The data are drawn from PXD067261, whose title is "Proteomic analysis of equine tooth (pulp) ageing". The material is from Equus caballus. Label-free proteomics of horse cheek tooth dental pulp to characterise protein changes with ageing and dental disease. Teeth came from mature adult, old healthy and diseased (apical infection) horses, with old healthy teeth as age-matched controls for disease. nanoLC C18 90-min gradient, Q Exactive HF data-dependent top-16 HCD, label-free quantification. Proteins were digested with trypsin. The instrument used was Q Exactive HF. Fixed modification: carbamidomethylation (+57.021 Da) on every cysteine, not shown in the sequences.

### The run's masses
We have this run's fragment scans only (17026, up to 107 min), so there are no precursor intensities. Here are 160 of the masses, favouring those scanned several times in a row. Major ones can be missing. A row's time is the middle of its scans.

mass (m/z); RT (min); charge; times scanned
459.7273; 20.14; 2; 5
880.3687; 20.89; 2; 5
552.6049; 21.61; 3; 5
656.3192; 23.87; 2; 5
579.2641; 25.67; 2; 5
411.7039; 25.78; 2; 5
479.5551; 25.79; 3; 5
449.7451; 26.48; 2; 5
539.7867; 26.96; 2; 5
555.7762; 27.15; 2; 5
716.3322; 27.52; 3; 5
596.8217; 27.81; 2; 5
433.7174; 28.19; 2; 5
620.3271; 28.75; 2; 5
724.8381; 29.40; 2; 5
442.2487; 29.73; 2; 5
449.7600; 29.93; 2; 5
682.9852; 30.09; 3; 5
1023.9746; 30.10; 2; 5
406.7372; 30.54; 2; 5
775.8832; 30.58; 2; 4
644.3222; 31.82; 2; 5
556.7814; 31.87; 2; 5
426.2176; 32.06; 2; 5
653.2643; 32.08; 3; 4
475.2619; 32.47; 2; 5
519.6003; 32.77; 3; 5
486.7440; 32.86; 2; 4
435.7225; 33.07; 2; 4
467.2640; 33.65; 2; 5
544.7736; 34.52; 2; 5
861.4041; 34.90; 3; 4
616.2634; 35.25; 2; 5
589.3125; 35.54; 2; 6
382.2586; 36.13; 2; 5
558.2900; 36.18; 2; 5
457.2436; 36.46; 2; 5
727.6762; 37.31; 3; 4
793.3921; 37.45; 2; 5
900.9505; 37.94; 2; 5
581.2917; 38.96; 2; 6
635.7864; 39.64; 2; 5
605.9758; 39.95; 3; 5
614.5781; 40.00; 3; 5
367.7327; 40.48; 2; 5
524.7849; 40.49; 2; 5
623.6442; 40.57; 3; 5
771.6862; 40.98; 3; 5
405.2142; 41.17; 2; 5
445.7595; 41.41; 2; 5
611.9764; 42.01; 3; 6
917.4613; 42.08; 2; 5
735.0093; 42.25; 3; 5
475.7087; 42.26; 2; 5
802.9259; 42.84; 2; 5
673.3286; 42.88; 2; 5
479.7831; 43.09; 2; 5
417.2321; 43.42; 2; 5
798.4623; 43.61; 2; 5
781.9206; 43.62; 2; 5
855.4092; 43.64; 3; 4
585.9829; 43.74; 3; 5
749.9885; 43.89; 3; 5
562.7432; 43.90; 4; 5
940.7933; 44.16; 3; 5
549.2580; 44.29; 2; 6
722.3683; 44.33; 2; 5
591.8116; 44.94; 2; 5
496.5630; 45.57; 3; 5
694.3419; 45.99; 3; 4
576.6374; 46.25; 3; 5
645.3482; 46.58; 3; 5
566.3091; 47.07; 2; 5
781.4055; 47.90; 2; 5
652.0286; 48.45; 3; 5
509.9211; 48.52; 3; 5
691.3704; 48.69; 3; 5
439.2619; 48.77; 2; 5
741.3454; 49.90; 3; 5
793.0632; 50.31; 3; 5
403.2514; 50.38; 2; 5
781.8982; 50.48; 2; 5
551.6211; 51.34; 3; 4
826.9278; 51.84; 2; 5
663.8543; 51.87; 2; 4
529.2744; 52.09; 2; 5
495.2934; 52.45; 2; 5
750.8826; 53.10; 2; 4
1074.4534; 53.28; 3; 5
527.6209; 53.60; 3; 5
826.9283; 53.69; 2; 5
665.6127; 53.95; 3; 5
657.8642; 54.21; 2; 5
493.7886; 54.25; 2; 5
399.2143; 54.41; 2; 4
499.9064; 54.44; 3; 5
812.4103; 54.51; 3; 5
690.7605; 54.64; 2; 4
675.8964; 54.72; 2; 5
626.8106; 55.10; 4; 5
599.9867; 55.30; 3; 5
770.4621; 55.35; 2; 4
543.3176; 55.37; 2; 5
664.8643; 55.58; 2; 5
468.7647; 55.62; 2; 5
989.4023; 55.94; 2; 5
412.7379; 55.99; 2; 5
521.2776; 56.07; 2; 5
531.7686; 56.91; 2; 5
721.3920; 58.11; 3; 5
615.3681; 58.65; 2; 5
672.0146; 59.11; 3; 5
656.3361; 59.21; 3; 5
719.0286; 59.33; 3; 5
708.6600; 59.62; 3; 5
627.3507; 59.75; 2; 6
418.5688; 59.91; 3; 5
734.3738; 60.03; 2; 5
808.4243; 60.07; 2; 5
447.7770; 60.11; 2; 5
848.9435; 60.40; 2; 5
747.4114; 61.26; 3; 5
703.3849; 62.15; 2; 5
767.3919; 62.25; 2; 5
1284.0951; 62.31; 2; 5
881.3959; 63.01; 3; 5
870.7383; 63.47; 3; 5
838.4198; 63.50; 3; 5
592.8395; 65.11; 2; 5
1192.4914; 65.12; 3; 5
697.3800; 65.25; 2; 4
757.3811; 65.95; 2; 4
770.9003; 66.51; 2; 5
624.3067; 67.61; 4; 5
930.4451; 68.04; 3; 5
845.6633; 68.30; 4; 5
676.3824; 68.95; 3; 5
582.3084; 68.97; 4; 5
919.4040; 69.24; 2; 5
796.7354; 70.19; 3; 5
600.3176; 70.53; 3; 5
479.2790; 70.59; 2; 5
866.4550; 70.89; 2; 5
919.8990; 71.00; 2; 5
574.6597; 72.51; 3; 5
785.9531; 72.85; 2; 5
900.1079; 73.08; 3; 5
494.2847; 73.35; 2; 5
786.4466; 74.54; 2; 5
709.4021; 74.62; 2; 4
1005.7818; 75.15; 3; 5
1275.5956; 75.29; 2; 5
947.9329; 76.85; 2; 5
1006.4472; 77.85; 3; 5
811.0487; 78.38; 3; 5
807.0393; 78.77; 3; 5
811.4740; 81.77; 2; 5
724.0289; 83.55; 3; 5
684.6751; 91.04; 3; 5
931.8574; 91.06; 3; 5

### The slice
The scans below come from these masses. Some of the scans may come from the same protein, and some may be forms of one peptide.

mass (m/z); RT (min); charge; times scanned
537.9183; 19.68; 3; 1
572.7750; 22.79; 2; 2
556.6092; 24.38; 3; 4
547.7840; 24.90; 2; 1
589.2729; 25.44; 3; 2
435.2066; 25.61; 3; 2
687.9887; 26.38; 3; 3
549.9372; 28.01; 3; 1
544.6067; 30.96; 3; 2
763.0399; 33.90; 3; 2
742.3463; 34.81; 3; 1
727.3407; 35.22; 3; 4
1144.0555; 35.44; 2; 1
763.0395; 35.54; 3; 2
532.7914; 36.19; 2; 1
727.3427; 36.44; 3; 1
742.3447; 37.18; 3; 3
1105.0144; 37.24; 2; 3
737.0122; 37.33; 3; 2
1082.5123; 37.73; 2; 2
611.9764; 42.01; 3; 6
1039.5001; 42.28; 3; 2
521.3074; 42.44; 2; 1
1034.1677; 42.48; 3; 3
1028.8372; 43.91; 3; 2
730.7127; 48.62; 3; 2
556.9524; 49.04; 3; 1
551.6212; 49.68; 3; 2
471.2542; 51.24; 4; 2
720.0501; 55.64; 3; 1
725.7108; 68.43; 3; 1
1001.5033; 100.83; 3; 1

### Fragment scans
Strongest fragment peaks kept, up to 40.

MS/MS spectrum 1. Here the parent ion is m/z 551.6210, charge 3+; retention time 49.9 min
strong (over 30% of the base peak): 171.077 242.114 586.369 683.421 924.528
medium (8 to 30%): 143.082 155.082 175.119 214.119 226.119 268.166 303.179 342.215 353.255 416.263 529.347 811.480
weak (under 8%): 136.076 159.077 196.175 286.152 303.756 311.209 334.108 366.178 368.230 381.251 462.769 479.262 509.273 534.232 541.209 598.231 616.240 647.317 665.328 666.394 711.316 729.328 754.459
Hits:
#1 GEM(ox)GPAGIP(ox)GAPGLIGAR (confidence 85%)
From: Collagen type III alpha 1 chain (COL3A1, A0A9L0T3T3)
Fragment matches:
int. P(ox)G-CO	143.082
int. GP	155.082
a2	159.077
int. P(ox)G	171.077
y1	175.119
int. GPA	226.119
int. P(ox)GA	242.114
int. PGL	268.166
y3-NH3	286.152
y3	303.179
b3	334.108
y7 2+	342.215
int. PGLI	381.251
y4	416.263
y10 2+	462.769
int. PAGIP(ox)G	509.273
y5	529.347
b6-H2O	541.209
y6	586.369
b7-H2O	598.231
b7	616.240
b8-CH4SO	665.328
y7-NH3	666.394
y7	683.421
b8-H2O	711.316
b8	729.328
y8	754.459
y9	811.480
y10	924.528

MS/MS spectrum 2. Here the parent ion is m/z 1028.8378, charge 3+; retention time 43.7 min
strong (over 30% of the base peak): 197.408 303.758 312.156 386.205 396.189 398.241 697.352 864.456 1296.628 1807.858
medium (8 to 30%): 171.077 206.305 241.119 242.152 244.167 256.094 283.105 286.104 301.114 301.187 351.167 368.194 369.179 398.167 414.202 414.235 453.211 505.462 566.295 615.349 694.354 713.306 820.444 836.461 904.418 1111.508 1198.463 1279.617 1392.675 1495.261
Hits:
#1 GDAGLP(ox)GPQGLQGLP(ox)GTSGPP(ox)GENGKP(ox)GEPGPK (confidence 30%)
From: Collagen type III alpha 1 chain (COL3A1, A0A9L0T3T3), if the peptide is right
Fragment matches:
int. P(ox)G	171.077
int. LQ	242.152
y2	244.167
b4-H2O	283.105
b4	301.114
y3	301.187
a5	386.205
b5-H2O	396.189
y4	398.241
b5	414.202
int. P(ox)GPQG	453.211
y6-H2O	566.295
y7	697.352
y9-H2O	864.456
y19 2+	904.418
b28 2+	1279.617
y14	1392.675
y19	1807.858

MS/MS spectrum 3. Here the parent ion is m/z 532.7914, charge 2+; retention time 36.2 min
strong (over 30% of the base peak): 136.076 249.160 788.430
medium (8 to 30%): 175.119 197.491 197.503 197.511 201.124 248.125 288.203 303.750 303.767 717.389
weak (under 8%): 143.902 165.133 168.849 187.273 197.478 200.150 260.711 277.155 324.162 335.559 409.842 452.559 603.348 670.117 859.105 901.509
Hits:
#1 YIANSVELR (confidence 99%)
From: Dolichyl-diphosphooligosaccharide--protein glycosyltransferase subunit 2 (RPN2, A0A3Q2HJG0)
Fragment matches:
imm(Y)	136.076
y1	175.119
a2	249.160
b2	277.155
y2	288.203
y5	603.348
y6	717.389
y7	788.430
y8	901.509

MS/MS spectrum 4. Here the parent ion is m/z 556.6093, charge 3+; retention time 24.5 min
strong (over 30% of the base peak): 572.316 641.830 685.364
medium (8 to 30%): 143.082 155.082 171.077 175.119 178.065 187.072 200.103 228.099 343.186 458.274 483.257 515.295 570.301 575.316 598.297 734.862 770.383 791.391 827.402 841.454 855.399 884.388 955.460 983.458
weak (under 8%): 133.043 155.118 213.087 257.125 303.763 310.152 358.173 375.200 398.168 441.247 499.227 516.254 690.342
Hits:
#1 GAAGEP(ox)GRDGVP(ox)GGP(ox)GIR (confidence 70%)
From: Collagen type III alpha 1 chain (COL3A1, A0A9L0T3T3), if the peptide is right
Fragment matches:
int. AA	143.082
int. P(ox)G	171.077
y1	175.119
int. GE	187.072
b3	200.103
int. P(ox)GG	228.099
b4	257.125
y7 2+	343.186
int. P(ox)GGP(ox)G	398.168
y4-NH3	441.247
y4	458.274
int. P(ox)GRDG	499.227
y5	515.295
y6	572.316
int. P(ox)GRDGV	598.297
y13 2+	641.830
y7	685.364
y15 2+	734.862
y16 2+	770.383
y9	841.454
b10	884.388
a11	955.460
b11	983.458

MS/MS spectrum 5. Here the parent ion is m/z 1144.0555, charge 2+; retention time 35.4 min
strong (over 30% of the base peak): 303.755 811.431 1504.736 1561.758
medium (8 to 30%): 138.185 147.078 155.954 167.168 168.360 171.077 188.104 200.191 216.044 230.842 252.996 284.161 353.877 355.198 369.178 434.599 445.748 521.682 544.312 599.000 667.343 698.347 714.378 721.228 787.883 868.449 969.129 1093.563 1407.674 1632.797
Hits:
#1 GEGGAP(ox)GIAGPP(ox)GGSGPAGPP(ox)GP(ox)QGVK (confidence 35%)
From: Collagen type III alpha 1 chain (COL3A1, A0A9L0T3T3), if the peptide is right
Fragment matches:
int. P(ox)G	171.077
int. P(ox)GI	284.161
int. AP(ox)GI	355.198
y5	544.312
y7	714.378
y8	811.431
y9	868.449
y12	1093.563
y16	1407.674
y17	1504.736
y18	1561.758
y19	1632.797

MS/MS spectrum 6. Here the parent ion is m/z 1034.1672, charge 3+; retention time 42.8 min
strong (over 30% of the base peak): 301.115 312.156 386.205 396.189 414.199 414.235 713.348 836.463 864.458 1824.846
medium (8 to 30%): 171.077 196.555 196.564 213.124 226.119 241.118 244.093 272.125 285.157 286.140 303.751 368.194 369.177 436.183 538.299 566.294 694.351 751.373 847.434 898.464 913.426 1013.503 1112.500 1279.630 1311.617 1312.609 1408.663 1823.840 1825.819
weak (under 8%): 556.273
Hits:
#1 GDAGLP(ox)GPQGLQGLP(ox)GTSGPP(ox)GENGKP(ox)GEP(ox)GPK (confidence 30%)
From: Collagen type III alpha 1 chain (COL3A1, A0A9L0T3T3), if the peptide is right
Fragment matches:
int. P(ox)G	171.077
int. PQ	226.119
b3	244.093
int. P(ox)GT	272.125
b4	301.115
a5	386.205
b5-H2O	396.189
b5	414.199
y4	414.235
int. P(ox)GPQGL	566.294
y7	713.348
y9	898.464
y13	1311.617
y13 iso1	1312.609
y14	1408.663
y19	1823.840
y19 iso1	1824.846

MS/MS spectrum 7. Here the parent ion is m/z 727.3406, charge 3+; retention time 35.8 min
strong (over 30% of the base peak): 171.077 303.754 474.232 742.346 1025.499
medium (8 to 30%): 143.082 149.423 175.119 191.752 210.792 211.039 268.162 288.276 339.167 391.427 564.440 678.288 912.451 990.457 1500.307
Hits:
#1 GPAGAP(ox)GPP(ox)GAAGTP(ox)GLQGM(ox)P(ox)GER (confidence 15%)
#2 GP(ox)AGAP(ox)GPPGAAGTP(ox)GLQGM(ox)P(ox)GER (confidence 5%)
#3 GP(ox)AGAPGPP(ox)GAAGTP(ox)GLQGM(ox)P(ox)GER (confidence 5%)
The doubt is over which residue is modified.
From: Collagen type III alpha 1 chain (COL3A1, A0A9L0T3T3), if the peptide is right
Fragment matches (first sequence):
y1	175.119
y4	474.232
y6	678.288
y7-CH4SO	742.346
y9-CH4SO	912.451
b13	990.457
y10-CH4SO	1025.499

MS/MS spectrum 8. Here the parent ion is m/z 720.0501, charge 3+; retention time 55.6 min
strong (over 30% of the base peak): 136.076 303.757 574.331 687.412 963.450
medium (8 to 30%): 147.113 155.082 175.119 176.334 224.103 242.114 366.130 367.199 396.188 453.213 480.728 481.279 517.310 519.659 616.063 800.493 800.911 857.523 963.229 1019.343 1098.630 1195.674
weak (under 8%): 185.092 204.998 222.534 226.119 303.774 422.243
Hits:
#1 GSP(ox)GPQGPP(ox)GVPGPSGLIGITGAR (confidence 15%)
#2 GSPGPQGP(ox)P(ox)GVPGPSGLIGITGAR (confidence 10%)
#3 GSPGP(ox)QGPP(ox)GVPGPSGLIGITGAR (confidence 5%)
The doubt is over which residue is modified.
From: Collagen type III alpha 1 chain (COL3A1, A0A9L0T3T3), if the peptide is right
Fragment matches (first sequence):
int. GP	155.082
y1	175.119
int. PS	185.092
int. GPS-H2O	224.103
int. PQ	226.119
int. GPS	242.114
int. PP(ox)GV	367.199
int. P(ox)GPQ	396.188
int. P(ox)GPQG	453.213
y5	517.310
y6	574.331
y7	687.412
y8	800.493
y9	857.523
b11	963.450
y12	1098.630
y13	1195.674

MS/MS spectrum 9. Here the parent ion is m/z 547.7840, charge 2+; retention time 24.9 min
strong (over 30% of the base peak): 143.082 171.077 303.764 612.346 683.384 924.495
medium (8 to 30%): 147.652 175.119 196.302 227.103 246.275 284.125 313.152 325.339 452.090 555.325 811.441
Hits:
#1 GP(ox)P(ox)GAAGPP(ox)GLR (confidence 70%)
From: Collagen type III alpha 1 chain (COL3A1, A0A9L0T3T3), if the peptide is right
Fragment matches:
a2	143.082
b2	171.077
y1	175.119
int. P(ox)P(ox)	227.103
b3	284.125
int. P(ox)GAA	313.152
y5	555.325
y6	612.346
y7	683.384
y9	811.441
y10	924.495

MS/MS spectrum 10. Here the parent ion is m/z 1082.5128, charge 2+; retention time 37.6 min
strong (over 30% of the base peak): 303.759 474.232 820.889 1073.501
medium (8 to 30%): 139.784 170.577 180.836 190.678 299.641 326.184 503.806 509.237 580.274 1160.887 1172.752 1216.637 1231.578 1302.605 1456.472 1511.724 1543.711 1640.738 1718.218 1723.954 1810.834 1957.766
Hits:
#1 GPAGAP(ox)GPP(ox)GAAGTP(ox)GLQGMP(ox)GER (confidence 35%)
From: Collagen type III alpha 1 chain (COL3A1, A0A9L0T3T3), if the peptide is right
Fragment matches:
y4	474.232
int. P(ox)GPP(ox)GA	509.237
y17 2+	820.889
y10	1073.501
y12	1231.578
y13	1302.605
y16	1543.711
y19	1810.834

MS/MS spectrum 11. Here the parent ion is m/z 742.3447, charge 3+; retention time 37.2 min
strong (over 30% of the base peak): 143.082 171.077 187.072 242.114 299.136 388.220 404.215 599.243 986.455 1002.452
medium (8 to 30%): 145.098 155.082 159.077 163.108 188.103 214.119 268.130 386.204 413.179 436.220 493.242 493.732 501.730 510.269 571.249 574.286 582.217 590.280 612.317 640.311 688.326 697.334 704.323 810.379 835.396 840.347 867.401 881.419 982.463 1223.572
Hits: not identified

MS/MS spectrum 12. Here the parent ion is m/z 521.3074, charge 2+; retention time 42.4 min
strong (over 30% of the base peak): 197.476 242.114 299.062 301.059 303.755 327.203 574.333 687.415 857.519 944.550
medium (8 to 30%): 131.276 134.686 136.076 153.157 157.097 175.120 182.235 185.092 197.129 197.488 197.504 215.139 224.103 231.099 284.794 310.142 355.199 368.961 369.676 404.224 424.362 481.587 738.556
Hits:
#1 PSGLIGITGAR (confidence 99%)
From: Collagen type III alpha 1 chain (COL3A1, A0A9L0T3T3)
Fragment matches:
a2	157.097
y1	175.120
b2	185.092
int. IT-H2O	197.129
int. IT	215.139
b3-H2O	224.103
b3	242.114
a4	327.203
b4	355.199
y4	404.224
y6	574.333
y7	687.415
y9	857.519
y10	944.550

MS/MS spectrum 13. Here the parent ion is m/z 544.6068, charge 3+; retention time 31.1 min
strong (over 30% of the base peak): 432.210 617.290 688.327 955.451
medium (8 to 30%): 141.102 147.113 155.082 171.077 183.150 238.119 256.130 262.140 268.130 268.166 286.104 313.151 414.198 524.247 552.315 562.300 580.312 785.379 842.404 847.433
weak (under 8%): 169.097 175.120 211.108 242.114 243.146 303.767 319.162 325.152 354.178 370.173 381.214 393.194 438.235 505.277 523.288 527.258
Hits:
#1 GPTGPIGPP(ox)GPAGQP(ox)GDK (confidence 90%)
From: Collagen type III alpha 1 chain (COL3A1, A0A9L0T3T3)
Fragment matches:
int. PA-CO	141.102
y1	147.113
b2	155.082
int. PA	169.097
int. P(ox)G	171.077
int. PP(ox)	211.108
b3-H2O	238.119
int. QP(ox)	242.114
b3	256.130
y2	262.140
int. GPP(ox)	268.130
int. GPI	268.166
int. P(ox)GD	286.104
b4	313.151
y3	319.162
int. GPP(ox)G	325.152
int. PAGQ	354.178
int. AGQP(ox)	370.173
int. IGPP(ox)	381.214
y8 2+	393.194
y4-H2O	414.198
y4	432.210
b6-H2O	505.277
b6	523.288
int. P(ox)GPAGQ	524.247
a7	552.315
b7-H2O	562.300
b7	580.312
y6	617.290
y7	688.327
y8	785.379
y9	842.404
b10	847.433
y10	955.451

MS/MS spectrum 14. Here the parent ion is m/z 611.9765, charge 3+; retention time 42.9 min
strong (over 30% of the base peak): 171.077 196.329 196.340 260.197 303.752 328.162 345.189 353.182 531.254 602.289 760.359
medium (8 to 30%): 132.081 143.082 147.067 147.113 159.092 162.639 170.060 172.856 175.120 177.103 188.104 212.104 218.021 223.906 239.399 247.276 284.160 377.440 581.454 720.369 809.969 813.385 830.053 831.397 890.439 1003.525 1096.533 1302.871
Hits:
#1 GPP(ox)GPQGLP(ox)GLAGTAGEP(ox)GR (confidence 25%)
#2 GP(ox)PGPQGLP(ox)GLAGTAGEP(ox)GR (confidence 15%)
The doubt is over which residue is modified.
From: Collagen type III alpha 1 chain (COL3A1, A0A9L0T3T3), if the peptide is right
Fragment matches (first sequence):
int. P(ox)G-CO	143.082
int. P(ox)G	171.077
y1	175.120
int. GLP(ox)	284.160
y3-NH3	328.162
y3	345.189
y5	531.254
y6	602.289
b8	720.369
y8	760.359
y9-H2O	813.385
y9	831.397
b10	890.439
b11	1003.525
y12-H2O	1096.533

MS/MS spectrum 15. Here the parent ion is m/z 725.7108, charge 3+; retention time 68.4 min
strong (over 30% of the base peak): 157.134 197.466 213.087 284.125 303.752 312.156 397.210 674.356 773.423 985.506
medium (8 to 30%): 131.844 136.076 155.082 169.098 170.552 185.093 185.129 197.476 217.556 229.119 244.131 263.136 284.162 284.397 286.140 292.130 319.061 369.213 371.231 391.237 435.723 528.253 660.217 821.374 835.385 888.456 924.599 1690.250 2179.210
Hits:
#1 AIETYQEVAALPDVPADLMK isolated at M+1 (confidence 90%)
From: Aspartyl/asparaginyl beta-hydroxylase (ASPH, A0A3Q2LSJ6)
Fragment matches:
imm(Y)	136.076
a2	157.134
int. PA	169.098
int. PD-CO	185.093
b2	185.129
int. PD	213.087
int. EV	229.119
int. PAD	284.125
int. YQ	292.130
int. PDV	312.156
y3	391.237
b4-H2O	397.210
y8-H2O 2+	435.723
int. PADLM	528.253
y6	674.356
y7	773.423
b7	835.385
y8	888.456
y9	985.506

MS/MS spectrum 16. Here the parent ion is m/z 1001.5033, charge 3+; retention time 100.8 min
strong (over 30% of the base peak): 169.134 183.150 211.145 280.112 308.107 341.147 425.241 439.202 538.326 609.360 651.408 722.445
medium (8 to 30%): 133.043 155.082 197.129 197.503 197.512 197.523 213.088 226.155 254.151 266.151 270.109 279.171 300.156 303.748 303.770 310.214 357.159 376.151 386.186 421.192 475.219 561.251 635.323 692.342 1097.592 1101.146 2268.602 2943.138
Hits:
#1 LPIVDIAPYDVGGPDQEFGVDIGPVCFL (confidence 90%)
From: Collagen type III alpha 1 chain (COL3A1, A0A9L0T3T3)
Fragment matches:
imm(C(cam))	133.043
a2	183.150
b2	211.145
int. GPV	254.151
int. GPD	270.109
y2	279.171
int. DIA	300.156
int. PIV	310.214
int. PDQ	341.147
int. PVC	357.159
int. PYD	376.151
y3-H2O	421.192
int. PIVD	425.241
y3	439.202
int. PYDV	475.219
b5	538.326
int. PIVDIA	609.360
y5	635.323
b6	651.408
y6	692.342
b7	722.445
b10	1097.592

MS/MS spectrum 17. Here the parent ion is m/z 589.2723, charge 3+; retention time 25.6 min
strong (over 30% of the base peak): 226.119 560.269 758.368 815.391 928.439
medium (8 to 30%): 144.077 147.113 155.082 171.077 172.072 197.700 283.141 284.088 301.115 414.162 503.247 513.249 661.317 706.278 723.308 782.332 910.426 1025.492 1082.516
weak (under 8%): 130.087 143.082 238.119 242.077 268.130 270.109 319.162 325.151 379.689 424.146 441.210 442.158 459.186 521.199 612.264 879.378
Hits:
#1 NGETGPQGPP(ox)GPTGPSGDK (confidence 90%)
From: Collagen type III alpha 1 chain (COL3A1, A0A9L0T3T3)
Fragment matches:
y1-NH3	130.087
int. P(ox)G-CO	143.082
a2	144.077
y1	147.113
int. GP	155.082
int. P(ox)G	171.077
b2	172.072
int. PQ	226.119
int. GPP(ox)	268.130
int. GPQ	283.141
b3-NH3	284.088
b3	301.115
y3	319.162
int. GPP(ox)G	325.151
y8 2+	379.689
b5-NH3	442.158
b5	459.186
y5	503.247
y11 2+	513.249
y6	560.269
y7	661.317
b8-H2O	723.308
y8	758.368
y9	815.391
y10-H2O	910.426
y10	928.439
y11	1025.492
y12	1082.516

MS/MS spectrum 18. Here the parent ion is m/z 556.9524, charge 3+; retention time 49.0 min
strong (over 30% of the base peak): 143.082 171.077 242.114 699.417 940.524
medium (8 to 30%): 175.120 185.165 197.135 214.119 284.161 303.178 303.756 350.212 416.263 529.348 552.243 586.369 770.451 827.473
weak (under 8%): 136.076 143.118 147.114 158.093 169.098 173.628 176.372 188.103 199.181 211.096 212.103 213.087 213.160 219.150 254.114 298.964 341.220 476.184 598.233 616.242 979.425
Relative to scan 1, the neutral mass is about 15.99 Da heavier. Shared peaks include that scan's b7, y1, y3, y4, y5 and y6. Shifted by that mass, divided by the ion's charge: scan 1's y7 to 699.417, y7 2+ to 350.212, y8 to 770.451, y9 to 827.473, y10 to 940.524.
Hits:
#1 GEM(ox)GPAGIP(ox)GAP(ox)GLIGAR (confidence 55%)
#2 GEMGP(ox)AGIP(ox)GAP(ox)GLIGAR (confidence 35%)
The doubt is over which residue is modified.
From: Collagen type III alpha 1 chain (COL3A1, A0A9L0T3T3)
Fragment matches (first sequence):
int. P(ox)G-CO	143.082
y1-NH3	158.093
int. PA	169.098
int. P(ox)G	171.077
y1	175.120
int. P(ox)GA	242.114
int. GIP(ox)	284.161
y3	303.178
int. GLIG	341.220
y7 2+	350.212
y4	416.263
y5	529.348
b7-CH4SO	552.243
y6	586.369
b7-H2O	598.233
b7	616.242
y7	699.417
y8	770.451
y9	827.473
y10	940.524

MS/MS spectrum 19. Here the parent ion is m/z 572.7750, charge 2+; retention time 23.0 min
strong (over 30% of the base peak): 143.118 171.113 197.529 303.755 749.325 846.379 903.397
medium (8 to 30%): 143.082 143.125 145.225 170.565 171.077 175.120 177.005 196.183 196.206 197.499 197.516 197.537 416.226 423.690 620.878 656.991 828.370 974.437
Hits: unknown

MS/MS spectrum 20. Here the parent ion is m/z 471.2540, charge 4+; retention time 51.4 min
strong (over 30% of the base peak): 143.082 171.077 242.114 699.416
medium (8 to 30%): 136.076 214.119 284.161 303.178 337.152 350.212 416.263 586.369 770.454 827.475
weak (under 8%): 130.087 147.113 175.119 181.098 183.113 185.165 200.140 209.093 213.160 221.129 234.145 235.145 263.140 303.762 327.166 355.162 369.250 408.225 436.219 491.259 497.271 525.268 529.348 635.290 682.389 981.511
Hits: none found

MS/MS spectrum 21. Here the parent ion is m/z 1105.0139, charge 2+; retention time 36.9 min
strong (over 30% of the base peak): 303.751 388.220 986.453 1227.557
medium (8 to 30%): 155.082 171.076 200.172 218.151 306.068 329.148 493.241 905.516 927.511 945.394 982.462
Hits:
#1 GEVGPP(ox)GPAGFP(ox)GAP(ox)GQNGEP(ox)GAK (confidence 35%)
From: Collagen type III alpha 1 chain (COL3A1, A0A9L0T3T3), if the peptide is right
Fragment matches:
int. GP	155.082
int. P(ox)G	171.076
y2	218.151
y4	388.220
int. PP(ox)GPAG	493.241
b11	982.462
y10	986.453
y13	1227.557

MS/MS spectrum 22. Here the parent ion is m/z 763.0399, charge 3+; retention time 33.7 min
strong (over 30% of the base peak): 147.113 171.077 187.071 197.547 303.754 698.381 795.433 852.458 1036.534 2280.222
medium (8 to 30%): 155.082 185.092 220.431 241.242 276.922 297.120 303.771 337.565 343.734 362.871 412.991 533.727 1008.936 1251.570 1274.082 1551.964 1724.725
Hits:
#1 GEGGAP(ox)GIAGPP(ox)GGSGP(ox)AGPP(ox)GPQGVK (confidence 30%)
From: Collagen type III alpha 1 chain (COL3A1, A0A9L0T3T3), if the peptide is right
Fragment matches:
y1	147.113
b2	187.071
y7	698.381
y8	795.433
y9	852.458
y11	1036.534
b16	1251.570

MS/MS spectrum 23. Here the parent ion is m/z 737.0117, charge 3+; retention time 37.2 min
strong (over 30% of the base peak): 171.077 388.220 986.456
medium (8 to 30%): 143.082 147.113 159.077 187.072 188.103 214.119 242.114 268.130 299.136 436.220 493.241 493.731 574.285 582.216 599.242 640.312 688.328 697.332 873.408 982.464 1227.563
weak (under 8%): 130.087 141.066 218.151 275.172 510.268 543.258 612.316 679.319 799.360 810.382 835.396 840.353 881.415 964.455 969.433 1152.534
Hits:
#1 GEVGPP(ox)GPAGFP(ox)GAP(ox)GQNGEP(ox)GAK (confidence 60%)
From: Collagen type III alpha 1 chain (COL3A1, A0A9L0T3T3), if the peptide is right
Fragment matches:
y1-NH3	130.087
int. P(ox)G-CO	143.082
y1	147.113
a2	159.077
int. P(ox)G	171.077
b2	187.072
y2	218.151
int. P(ox)GA	242.114
b3-H2O	268.130
y3	275.172
int. P(ox)GQ	299.136
y4	388.220
int. PP(ox)GPA	436.220
int. PP(ox)GPAG	493.241
y10 2+	493.731
int. P(ox)GPAGF	543.258
y6	574.285
int. P(ox)GQNGE	599.242
y7	688.328
y8-NH3	799.360
b10	835.396
y9	873.408
b11-H2O	964.455
y10-NH3	969.433
b11	982.464
y10	986.456
b13	1152.534
y13	1227.563

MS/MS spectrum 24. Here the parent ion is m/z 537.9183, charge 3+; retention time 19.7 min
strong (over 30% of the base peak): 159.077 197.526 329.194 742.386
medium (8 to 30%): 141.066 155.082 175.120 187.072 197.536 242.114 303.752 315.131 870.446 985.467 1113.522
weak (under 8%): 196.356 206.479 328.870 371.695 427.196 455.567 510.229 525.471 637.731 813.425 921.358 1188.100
Hits:
#1 GEPGSAGADGAP(ox)GKDGPR (confidence 35%)
From: Collagen type III alpha 1 chain (COL3A1, A0A9L0T3T3), if the peptide is right
Fragment matches:
int. PG	155.082
a2	159.077
y1	175.120
b2	187.072
int. PGS	242.114
int. AGAD	315.131
y3	329.194
y7 2+	371.695
y4-NH3	427.196
y7	742.386
y8	813.425
y9	870.446
y10	985.467
y12	1113.522

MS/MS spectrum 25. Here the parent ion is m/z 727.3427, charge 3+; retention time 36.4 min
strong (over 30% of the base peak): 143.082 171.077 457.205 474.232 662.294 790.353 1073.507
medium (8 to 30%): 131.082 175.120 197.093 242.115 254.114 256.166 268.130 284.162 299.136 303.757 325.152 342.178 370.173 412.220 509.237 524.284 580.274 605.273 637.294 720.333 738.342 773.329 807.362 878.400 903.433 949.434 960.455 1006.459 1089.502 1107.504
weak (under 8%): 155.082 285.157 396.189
Hits:
#1 GP(ox)AGAP(ox)GPP(ox)GAAGTP(ox)GLQGMP(ox)GER (confidence 65%)
From: Collagen type III alpha 1 chain (COL3A1, A0A9L0T3T3), if the peptide is right
Fragment matches:
a2	143.082
int. GP	155.082
b2	171.077
y1	175.120
b3	242.115
int. P(ox)GP	268.130
int. P(ox)GL	284.162
b4	299.136
int. GPP(ox)G	325.152
a5	342.178
b5	370.173
int. P(ox)GLQ	412.220
y4-NH3	457.205
y4	474.232
int. P(ox)GPP(ox)GA	509.237
y5	605.273
b8	637.294
y6	662.294
y7-NH3	773.329
y7	790.353
b10	807.362
b11	878.400
y8	903.433
b12	949.434
y9	960.455
b13	1006.459
y10	1073.507
b14-H2O	1089.502
b14	1107.504

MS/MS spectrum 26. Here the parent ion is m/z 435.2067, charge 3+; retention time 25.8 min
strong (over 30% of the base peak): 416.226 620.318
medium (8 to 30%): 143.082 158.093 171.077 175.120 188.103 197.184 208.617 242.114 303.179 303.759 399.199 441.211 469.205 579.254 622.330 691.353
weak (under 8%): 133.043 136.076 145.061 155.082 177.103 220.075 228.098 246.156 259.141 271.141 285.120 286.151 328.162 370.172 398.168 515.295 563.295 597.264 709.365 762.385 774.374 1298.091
Hits:
#1 GSP(ox)GGP(ox)GAAGFP(ox)GAR (confidence 55%)
From: Collagen type III alpha 1 chain (COL3A1, A0A9L0T3T3), if the peptide is right
Fragment matches:
int. AA	143.082
b2	145.061
y1-NH3	158.093
int. P(ox)G	171.077
y1	175.120
y4 2+	208.617
int. P(ox)GG	228.098
int. P(ox)GA	242.114
y2	246.156
int. GGP(ox)G	285.120
y3-NH3	286.151
y3	303.179
int. P(ox)GAAG	370.172
int. P(ox)GGP(ox)G	398.168
y4-NH3	399.199
y4	416.226
int. P(ox)GGP(ox)GA	469.205
y5	563.295
y6	620.318
y7	691.353
y8	762.385

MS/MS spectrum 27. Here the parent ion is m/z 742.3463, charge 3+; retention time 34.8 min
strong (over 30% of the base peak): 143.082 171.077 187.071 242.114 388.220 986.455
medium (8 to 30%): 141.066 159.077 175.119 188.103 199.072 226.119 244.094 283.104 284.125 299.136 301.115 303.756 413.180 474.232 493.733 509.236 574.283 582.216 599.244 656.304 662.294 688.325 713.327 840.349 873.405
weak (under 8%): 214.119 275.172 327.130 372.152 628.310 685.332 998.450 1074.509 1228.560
Hits:
#1 GEVGPP(ox)GP(ox)AGFP(ox)GAP(ox)GQNGEP(ox)GAK (confidence 15%)
#2 GEVGP(ox)P(ox)GPAGFP(ox)GAP(ox)GQNGEP(ox)GAK (confidence 15%)
The doubt is over which residue is modified.
From: Collagen type III alpha 1 chain (COL3A1, A0A9L0T3T3), if the peptide is right
Fragment matches (first sequence):
a2	159.077
b2	187.071
int. GP(ox)A	242.114
y3	275.172
int. NGE-H2O	283.104
int. P(ox)GP(ox)	284.125
int. P(ox)GQ	299.136
int. NGE	301.115
y4	388.220
int. P(ox)GQN	413.180
y10 2+	493.733
int. PP(ox)GP(ox)AG	509.236
y6	574.283
int. P(ox)GQNGE	599.244
y7	688.325
y9	873.405
y10	986.455
b11	998.450

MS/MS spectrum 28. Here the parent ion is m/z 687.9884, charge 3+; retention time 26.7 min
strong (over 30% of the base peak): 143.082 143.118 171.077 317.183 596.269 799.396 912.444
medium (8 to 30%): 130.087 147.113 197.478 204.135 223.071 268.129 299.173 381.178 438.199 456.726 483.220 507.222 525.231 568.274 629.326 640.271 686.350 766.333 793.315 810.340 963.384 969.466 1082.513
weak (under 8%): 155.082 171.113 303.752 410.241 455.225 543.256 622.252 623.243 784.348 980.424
Hits:
#1 GLP(ox)GPP(ox)GSNGNP(ox)GP(ox)P(ox)GPSGAP(ox)GK (confidence 35%)
From: Collagen type III alpha 1 chain (COL3A1, A0A9L0T3T3), if the peptide is right
Fragment matches:
y1-NH3	130.087
int. P(ox)G-CO	143.082
a2	143.118
y1	147.113
int. GP	155.082
int. P(ox)G	171.077
b2	171.113
y2	204.135
int. P(ox)GP	268.129
y3-H2O	299.173
y3	317.183
int. P(ox)GPP(ox)	381.178
int. P(ox)GPP(ox)G	438.199
y10 2+	456.726
int. P(ox)GPSGA	483.220
int. P(ox)GPP(ox)GS	525.231
y7	629.326
y8	686.350
y9	799.396
y10	912.444
y11	969.466
y12	1082.513

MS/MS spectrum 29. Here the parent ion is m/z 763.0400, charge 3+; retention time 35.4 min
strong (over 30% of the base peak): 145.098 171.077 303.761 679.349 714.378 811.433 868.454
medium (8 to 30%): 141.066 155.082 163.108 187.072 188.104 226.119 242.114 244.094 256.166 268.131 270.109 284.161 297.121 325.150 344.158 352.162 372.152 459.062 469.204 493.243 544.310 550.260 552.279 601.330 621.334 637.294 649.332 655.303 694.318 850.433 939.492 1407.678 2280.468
Hits:
#1 GEGGAP(ox)GIAGPP(ox)GGSGPAGPP(ox)GP(ox)QGVK (confidence 35%)
From: Collagen type III alpha 1 chain (COL3A1, A0A9L0T3T3), if the peptide is right
Fragment matches:
int. GP	155.082
int. P(ox)G	171.077
b2	187.072
int. AGP	226.119
int. P(ox)Q	242.114
b3	244.094
int. GPP(ox)	268.131
int. P(ox)GI	284.161
int. GPP(ox)G	325.150
a5	344.158
b5	372.152
int. P(ox)GP(ox)QG	469.204
int. PAGPP(ox)G	493.243
y5	544.310
y6	601.330
b8-H2O	637.294
b8	655.303
y7	714.378
y8	811.433
y9	868.454
y10	939.492
y16	1407.678

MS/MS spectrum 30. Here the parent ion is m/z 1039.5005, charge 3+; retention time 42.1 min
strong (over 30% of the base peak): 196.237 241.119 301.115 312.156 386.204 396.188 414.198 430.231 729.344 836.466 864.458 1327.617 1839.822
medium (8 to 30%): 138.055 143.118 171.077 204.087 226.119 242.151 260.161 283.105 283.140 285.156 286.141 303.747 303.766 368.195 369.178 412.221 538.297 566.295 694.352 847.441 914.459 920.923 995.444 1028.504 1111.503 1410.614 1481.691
Hits:
#1 GDAGLP(ox)GPQGLQGLP(ox)GTSGPP(ox)GENGKP(ox)GEP(ox)GP(ox)K (confidence 30%)
From: Collagen type III alpha 1 chain (COL3A1, A0A9L0T3T3), if the peptide is right
Fragment matches:
int. P(ox)G	171.077
int. PQ	226.119
y2-H2O	242.151
y2	260.161
b4-H2O	283.105
int. GPQ	283.140
b4	301.115
a5	386.204
b5-H2O	396.188
y4-H2O	412.221
b5	414.198
y4	430.231
int. P(ox)GPQGL	566.295
y7	729.344
y9	914.459
y10	1028.504
y13	1327.617
y15	1481.691

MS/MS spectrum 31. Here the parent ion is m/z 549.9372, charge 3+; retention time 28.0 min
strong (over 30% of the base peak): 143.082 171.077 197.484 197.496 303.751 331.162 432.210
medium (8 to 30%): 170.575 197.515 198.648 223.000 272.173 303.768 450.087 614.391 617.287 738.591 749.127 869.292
Hits: unknown

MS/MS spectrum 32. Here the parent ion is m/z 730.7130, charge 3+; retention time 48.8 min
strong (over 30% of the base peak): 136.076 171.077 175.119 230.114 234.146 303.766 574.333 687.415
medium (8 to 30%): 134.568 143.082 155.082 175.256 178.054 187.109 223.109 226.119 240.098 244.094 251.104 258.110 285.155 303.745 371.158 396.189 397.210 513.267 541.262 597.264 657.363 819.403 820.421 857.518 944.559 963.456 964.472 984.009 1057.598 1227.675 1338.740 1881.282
Hits:
#1 GSP(ox)GPQGPP(ox)GVP(ox)GP(ox)SGLIGITGAR (confidence 35%)
From: Collagen type III alpha 1 chain (COL3A1, A0A9L0T3T3), if the peptide is right
Fragment matches:
y1	175.119
a3	230.114
b3-H2O	240.098
b3	258.110
int. P(ox)GP(ox)S	371.158
int. P(ox)GPQ	396.189
int. P(ox)GP(ox)SGL	541.262
y6	574.333
b7	597.264
y7	687.415
y9	857.518
y10	944.559
b11	963.456
y11	1057.598
y13	1227.675

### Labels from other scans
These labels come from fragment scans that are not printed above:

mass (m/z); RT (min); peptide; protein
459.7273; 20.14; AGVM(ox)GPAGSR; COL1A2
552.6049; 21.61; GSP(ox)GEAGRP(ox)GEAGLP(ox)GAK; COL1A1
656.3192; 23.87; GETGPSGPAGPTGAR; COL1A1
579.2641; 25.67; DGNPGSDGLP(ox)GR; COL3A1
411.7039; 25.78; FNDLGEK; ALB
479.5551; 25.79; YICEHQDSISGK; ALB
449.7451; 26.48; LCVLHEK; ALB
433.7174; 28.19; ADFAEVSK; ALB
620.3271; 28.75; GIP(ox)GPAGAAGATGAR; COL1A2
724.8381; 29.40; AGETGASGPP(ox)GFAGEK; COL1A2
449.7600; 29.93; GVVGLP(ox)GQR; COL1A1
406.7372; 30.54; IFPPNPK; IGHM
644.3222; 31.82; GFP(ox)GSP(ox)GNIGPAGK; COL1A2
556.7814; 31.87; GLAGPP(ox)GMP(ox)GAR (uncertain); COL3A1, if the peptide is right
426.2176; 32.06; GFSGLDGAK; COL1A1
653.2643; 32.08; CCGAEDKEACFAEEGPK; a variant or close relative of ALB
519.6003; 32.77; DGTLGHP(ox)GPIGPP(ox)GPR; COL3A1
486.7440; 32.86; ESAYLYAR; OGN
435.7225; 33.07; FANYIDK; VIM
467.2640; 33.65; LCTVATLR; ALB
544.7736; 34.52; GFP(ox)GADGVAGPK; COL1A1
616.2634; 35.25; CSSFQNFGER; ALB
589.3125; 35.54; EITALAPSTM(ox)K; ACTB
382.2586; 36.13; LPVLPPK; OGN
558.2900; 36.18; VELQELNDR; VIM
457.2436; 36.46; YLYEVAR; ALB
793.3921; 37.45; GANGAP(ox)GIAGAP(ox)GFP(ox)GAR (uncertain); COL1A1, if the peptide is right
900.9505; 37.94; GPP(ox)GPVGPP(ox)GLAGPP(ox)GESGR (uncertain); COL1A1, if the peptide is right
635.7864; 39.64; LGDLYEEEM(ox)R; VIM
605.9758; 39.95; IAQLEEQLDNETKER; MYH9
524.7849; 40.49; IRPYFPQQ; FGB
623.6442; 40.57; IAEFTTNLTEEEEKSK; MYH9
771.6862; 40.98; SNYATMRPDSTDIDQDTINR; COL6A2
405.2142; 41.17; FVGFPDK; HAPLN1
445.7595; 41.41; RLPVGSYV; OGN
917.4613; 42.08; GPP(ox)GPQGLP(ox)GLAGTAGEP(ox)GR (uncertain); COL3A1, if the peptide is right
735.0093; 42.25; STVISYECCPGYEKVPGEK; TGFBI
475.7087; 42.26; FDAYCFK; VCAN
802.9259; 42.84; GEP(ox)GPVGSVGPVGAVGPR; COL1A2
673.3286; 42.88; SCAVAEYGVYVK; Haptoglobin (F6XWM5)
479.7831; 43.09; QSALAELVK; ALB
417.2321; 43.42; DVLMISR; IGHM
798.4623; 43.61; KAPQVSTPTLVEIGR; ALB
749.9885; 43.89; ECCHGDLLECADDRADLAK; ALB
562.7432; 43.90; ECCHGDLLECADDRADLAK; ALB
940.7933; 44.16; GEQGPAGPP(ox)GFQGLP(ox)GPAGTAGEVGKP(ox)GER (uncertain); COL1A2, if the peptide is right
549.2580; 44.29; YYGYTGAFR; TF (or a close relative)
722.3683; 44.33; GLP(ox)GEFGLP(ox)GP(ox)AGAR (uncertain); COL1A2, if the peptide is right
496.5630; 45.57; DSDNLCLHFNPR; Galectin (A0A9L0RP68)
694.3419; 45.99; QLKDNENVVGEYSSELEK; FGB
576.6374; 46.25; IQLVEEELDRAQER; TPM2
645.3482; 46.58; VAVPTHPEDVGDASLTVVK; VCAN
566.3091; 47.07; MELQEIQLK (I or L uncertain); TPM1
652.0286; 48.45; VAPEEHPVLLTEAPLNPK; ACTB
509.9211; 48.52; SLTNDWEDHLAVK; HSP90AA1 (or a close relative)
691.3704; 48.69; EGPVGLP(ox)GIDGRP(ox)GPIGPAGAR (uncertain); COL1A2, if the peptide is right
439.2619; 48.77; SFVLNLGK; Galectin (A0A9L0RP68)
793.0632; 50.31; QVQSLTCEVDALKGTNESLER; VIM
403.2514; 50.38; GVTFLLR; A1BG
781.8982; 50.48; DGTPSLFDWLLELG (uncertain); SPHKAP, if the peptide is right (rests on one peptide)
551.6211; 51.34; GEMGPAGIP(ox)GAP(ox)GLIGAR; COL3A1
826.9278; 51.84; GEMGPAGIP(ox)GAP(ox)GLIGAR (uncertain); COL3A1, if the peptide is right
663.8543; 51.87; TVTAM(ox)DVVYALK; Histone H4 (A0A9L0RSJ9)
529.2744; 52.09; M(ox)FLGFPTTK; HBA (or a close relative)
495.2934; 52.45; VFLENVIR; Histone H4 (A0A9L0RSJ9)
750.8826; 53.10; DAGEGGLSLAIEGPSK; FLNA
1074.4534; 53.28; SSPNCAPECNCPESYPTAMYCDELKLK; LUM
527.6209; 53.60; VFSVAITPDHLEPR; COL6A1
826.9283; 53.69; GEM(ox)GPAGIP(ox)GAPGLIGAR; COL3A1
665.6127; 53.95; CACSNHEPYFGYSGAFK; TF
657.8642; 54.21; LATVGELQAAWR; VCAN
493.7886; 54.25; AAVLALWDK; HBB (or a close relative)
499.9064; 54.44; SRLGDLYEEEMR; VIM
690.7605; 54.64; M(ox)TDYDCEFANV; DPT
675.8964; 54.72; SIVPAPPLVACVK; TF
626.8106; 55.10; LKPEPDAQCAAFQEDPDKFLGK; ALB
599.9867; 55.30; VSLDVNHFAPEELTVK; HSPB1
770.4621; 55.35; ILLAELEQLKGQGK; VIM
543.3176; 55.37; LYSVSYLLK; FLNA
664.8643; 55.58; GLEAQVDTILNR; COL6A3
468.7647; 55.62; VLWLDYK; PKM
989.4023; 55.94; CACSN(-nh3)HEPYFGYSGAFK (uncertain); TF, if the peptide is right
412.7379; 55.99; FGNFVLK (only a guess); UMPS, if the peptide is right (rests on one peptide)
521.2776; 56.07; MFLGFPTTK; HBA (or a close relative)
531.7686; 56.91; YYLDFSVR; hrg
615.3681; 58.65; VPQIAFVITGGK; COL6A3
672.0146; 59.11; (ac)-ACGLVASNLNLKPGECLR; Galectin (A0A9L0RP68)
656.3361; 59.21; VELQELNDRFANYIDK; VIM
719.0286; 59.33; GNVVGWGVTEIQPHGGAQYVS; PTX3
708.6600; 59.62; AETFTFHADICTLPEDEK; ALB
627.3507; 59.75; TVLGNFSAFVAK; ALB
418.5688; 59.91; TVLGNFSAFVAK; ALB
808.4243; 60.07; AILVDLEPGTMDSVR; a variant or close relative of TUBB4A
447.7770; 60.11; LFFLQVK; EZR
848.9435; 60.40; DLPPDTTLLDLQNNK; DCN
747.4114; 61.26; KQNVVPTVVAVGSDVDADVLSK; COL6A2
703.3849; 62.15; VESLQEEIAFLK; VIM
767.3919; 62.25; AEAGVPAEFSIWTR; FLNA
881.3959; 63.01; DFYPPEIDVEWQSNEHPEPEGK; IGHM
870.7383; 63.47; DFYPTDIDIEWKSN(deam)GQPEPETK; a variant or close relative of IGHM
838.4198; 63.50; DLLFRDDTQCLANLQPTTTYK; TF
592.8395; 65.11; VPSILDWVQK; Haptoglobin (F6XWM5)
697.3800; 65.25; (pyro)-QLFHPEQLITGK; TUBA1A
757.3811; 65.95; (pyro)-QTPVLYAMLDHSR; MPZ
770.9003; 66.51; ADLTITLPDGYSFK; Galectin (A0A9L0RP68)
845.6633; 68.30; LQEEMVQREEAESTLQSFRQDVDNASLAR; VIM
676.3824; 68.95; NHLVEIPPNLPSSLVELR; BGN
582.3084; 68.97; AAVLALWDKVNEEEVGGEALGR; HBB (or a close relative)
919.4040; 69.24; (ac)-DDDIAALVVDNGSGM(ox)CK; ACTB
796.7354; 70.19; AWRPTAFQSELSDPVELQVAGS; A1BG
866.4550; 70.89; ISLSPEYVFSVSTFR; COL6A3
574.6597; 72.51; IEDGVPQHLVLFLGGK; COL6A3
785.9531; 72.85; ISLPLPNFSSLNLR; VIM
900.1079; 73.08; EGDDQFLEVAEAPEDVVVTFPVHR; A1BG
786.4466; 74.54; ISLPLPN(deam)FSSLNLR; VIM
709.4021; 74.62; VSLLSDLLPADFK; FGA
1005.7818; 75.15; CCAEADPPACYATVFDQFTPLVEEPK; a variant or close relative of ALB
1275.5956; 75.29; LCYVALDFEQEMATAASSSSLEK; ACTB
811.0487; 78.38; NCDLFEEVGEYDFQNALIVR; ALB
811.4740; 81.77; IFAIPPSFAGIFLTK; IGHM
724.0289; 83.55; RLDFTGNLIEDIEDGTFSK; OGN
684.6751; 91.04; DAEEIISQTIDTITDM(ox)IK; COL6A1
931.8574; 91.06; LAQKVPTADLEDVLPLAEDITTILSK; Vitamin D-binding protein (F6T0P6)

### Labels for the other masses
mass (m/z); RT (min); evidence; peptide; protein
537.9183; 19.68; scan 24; GEPGSAGADGAP(ox)GKDGPR (only a guess); COL3A1, if the peptide is right
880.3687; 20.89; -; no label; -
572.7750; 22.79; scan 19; no label; -
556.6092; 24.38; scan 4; GAAGEP(ox)GRDGVP(ox)GGP(ox)GIR (uncertain); COL3A1, if the peptide is right
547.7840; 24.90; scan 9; GP(ox)P(ox)GAAGPP(ox)GLR (uncertain); COL3A1, if the peptide is right
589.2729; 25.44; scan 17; NGETGPQGPP(ox)GPTGPSGDK; COL3A1
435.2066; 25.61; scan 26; GSP(ox)GGP(ox)GAAGFP(ox)GAR (uncertain); COL3A1, if the peptide is right
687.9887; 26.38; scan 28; GLP(ox)GPP(ox)GSNGNP(ox)GP(ox)P(ox)GPSGAP(ox)GK (only a guess); COL3A1, if the peptide is right
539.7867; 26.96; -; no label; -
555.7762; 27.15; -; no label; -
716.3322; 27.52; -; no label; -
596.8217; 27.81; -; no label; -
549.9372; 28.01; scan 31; no label; -
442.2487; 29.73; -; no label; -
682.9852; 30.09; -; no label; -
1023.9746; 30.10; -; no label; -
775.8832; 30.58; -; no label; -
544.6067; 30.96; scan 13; GPTGPIGPP(ox)GPAGQP(ox)GDK; COL3A1
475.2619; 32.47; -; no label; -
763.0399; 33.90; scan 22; GEGGAP(ox)GIAGPP(ox)GGSGP(ox)AGPP(ox)GPQGVK (only a guess); COL3A1, if the peptide is right
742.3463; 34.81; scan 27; GEVGPP(ox)GP(ox)AGFP(ox)GAP(ox)GQNGEP(ox)GAK (only a guess); COL3A1, if the peptide is right
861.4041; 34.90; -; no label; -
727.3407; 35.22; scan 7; GPAGAP(ox)GPP(ox)GAAGTP(ox)GLQGM(ox)P(ox)GER (only a guess); COL3A1, if the peptide is right
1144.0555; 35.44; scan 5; GEGGAP(ox)GIAGPP(ox)GGSGPAGPP(ox)GP(ox)QGVK (only a guess); COL3A1, if the peptide is right
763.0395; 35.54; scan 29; GEGGAP(ox)GIAGPP(ox)GGSGPAGPP(ox)GP(ox)QGVK (only a guess); COL3A1, if the peptide is right
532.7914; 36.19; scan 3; YIANSVELR; RPN2
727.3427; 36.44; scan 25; GP(ox)AGAP(ox)GPP(ox)GAAGTP(ox)GLQGMP(ox)GER (uncertain); COL3A1, if the peptide is right
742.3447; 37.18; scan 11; no label; -
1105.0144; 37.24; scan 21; GEVGPP(ox)GPAGFP(ox)GAP(ox)GQNGEP(ox)GAK (only a guess); COL3A1, if the peptide is right
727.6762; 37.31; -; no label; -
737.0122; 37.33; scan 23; GEVGPP(ox)GPAGFP(ox)GAP(ox)GQNGEP(ox)GAK (uncertain); COL3A1, if the peptide is right
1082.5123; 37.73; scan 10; GPAGAP(ox)GPP(ox)GAAGTP(ox)GLQGMP(ox)GER (only a guess); COL3A1, if the peptide is right
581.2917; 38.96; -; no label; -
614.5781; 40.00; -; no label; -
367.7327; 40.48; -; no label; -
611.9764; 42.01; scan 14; GPP(ox)GPQGLP(ox)GLAGTAGEP(ox)GR (only a guess); COL3A1, if the peptide is right
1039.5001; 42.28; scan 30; GDAGLP(ox)GPQGLQGLP(ox)GTSGPP(ox)GENGKP(ox)GEP(ox)GP(ox)K (only a guess); COL3A1, if the peptide is right
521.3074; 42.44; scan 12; PSGLIGITGAR; COL3A1
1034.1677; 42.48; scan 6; GDAGLP(ox)GPQGLQGLP(ox)GTSGPP(ox)GENGKP(ox)GEP(ox)GPK (only a guess); COL3A1, if the peptide is right
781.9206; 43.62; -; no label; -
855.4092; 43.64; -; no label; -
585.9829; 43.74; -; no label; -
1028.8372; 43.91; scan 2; GDAGLP(ox)GPQGLQGLP(ox)GTSGPP(ox)GENGKP(ox)GEPGPK (only a guess); COL3A1, if the peptide is right
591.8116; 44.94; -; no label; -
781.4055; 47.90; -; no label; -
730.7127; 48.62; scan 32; GSP(ox)GPQGPP(ox)GVP(ox)GP(ox)SGLIGITGAR (only a guess); COL3A1, if the peptide is right
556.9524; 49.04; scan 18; GEM(ox)GPAGIP(ox)GAP(ox)GLIGAR (site uncertain); COL3A1
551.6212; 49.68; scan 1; GEM(ox)GPAGIP(ox)GAPGLIGAR; COL3A1
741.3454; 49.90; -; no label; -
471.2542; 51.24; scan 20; no label; -
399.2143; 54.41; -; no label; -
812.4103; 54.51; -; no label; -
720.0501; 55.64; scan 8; GSP(ox)GPQGPP(ox)GVPGPSGLIGITGAR (only a guess); COL3A1, if the peptide is right
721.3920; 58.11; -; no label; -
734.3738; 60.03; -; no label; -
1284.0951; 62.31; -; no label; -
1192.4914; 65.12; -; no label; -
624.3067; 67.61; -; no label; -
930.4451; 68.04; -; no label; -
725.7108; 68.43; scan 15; AIETYQEVAALPDVPADLMK isolated at M+1; ASPH
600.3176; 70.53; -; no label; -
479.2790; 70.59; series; likely an ethoxylated polymer, in a series 44.026 Da apart in neutral mass; -
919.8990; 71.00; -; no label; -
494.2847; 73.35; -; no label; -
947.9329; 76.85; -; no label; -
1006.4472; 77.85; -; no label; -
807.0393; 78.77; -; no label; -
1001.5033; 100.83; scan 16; LPIVDIAPYDVGGPDQEFGVDIGPVCFL; COL3A1

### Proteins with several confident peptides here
- Scans 1, 12, 13, 16, 17 and 18: 5 peptides of Collagen type III alpha 1 chain (COL3A1, A0A9L0T3T3). These scans cover residues 393-410, 608-626, 759-776, 943-953 and 1436-1463 of its 1463 residues. Scans 2, 4, 5, 6, 7, 8, 9, 10, 14, 21, 22, 23, 24, 25, 26, 27, 28, 29, 30 and 32 may belong here too.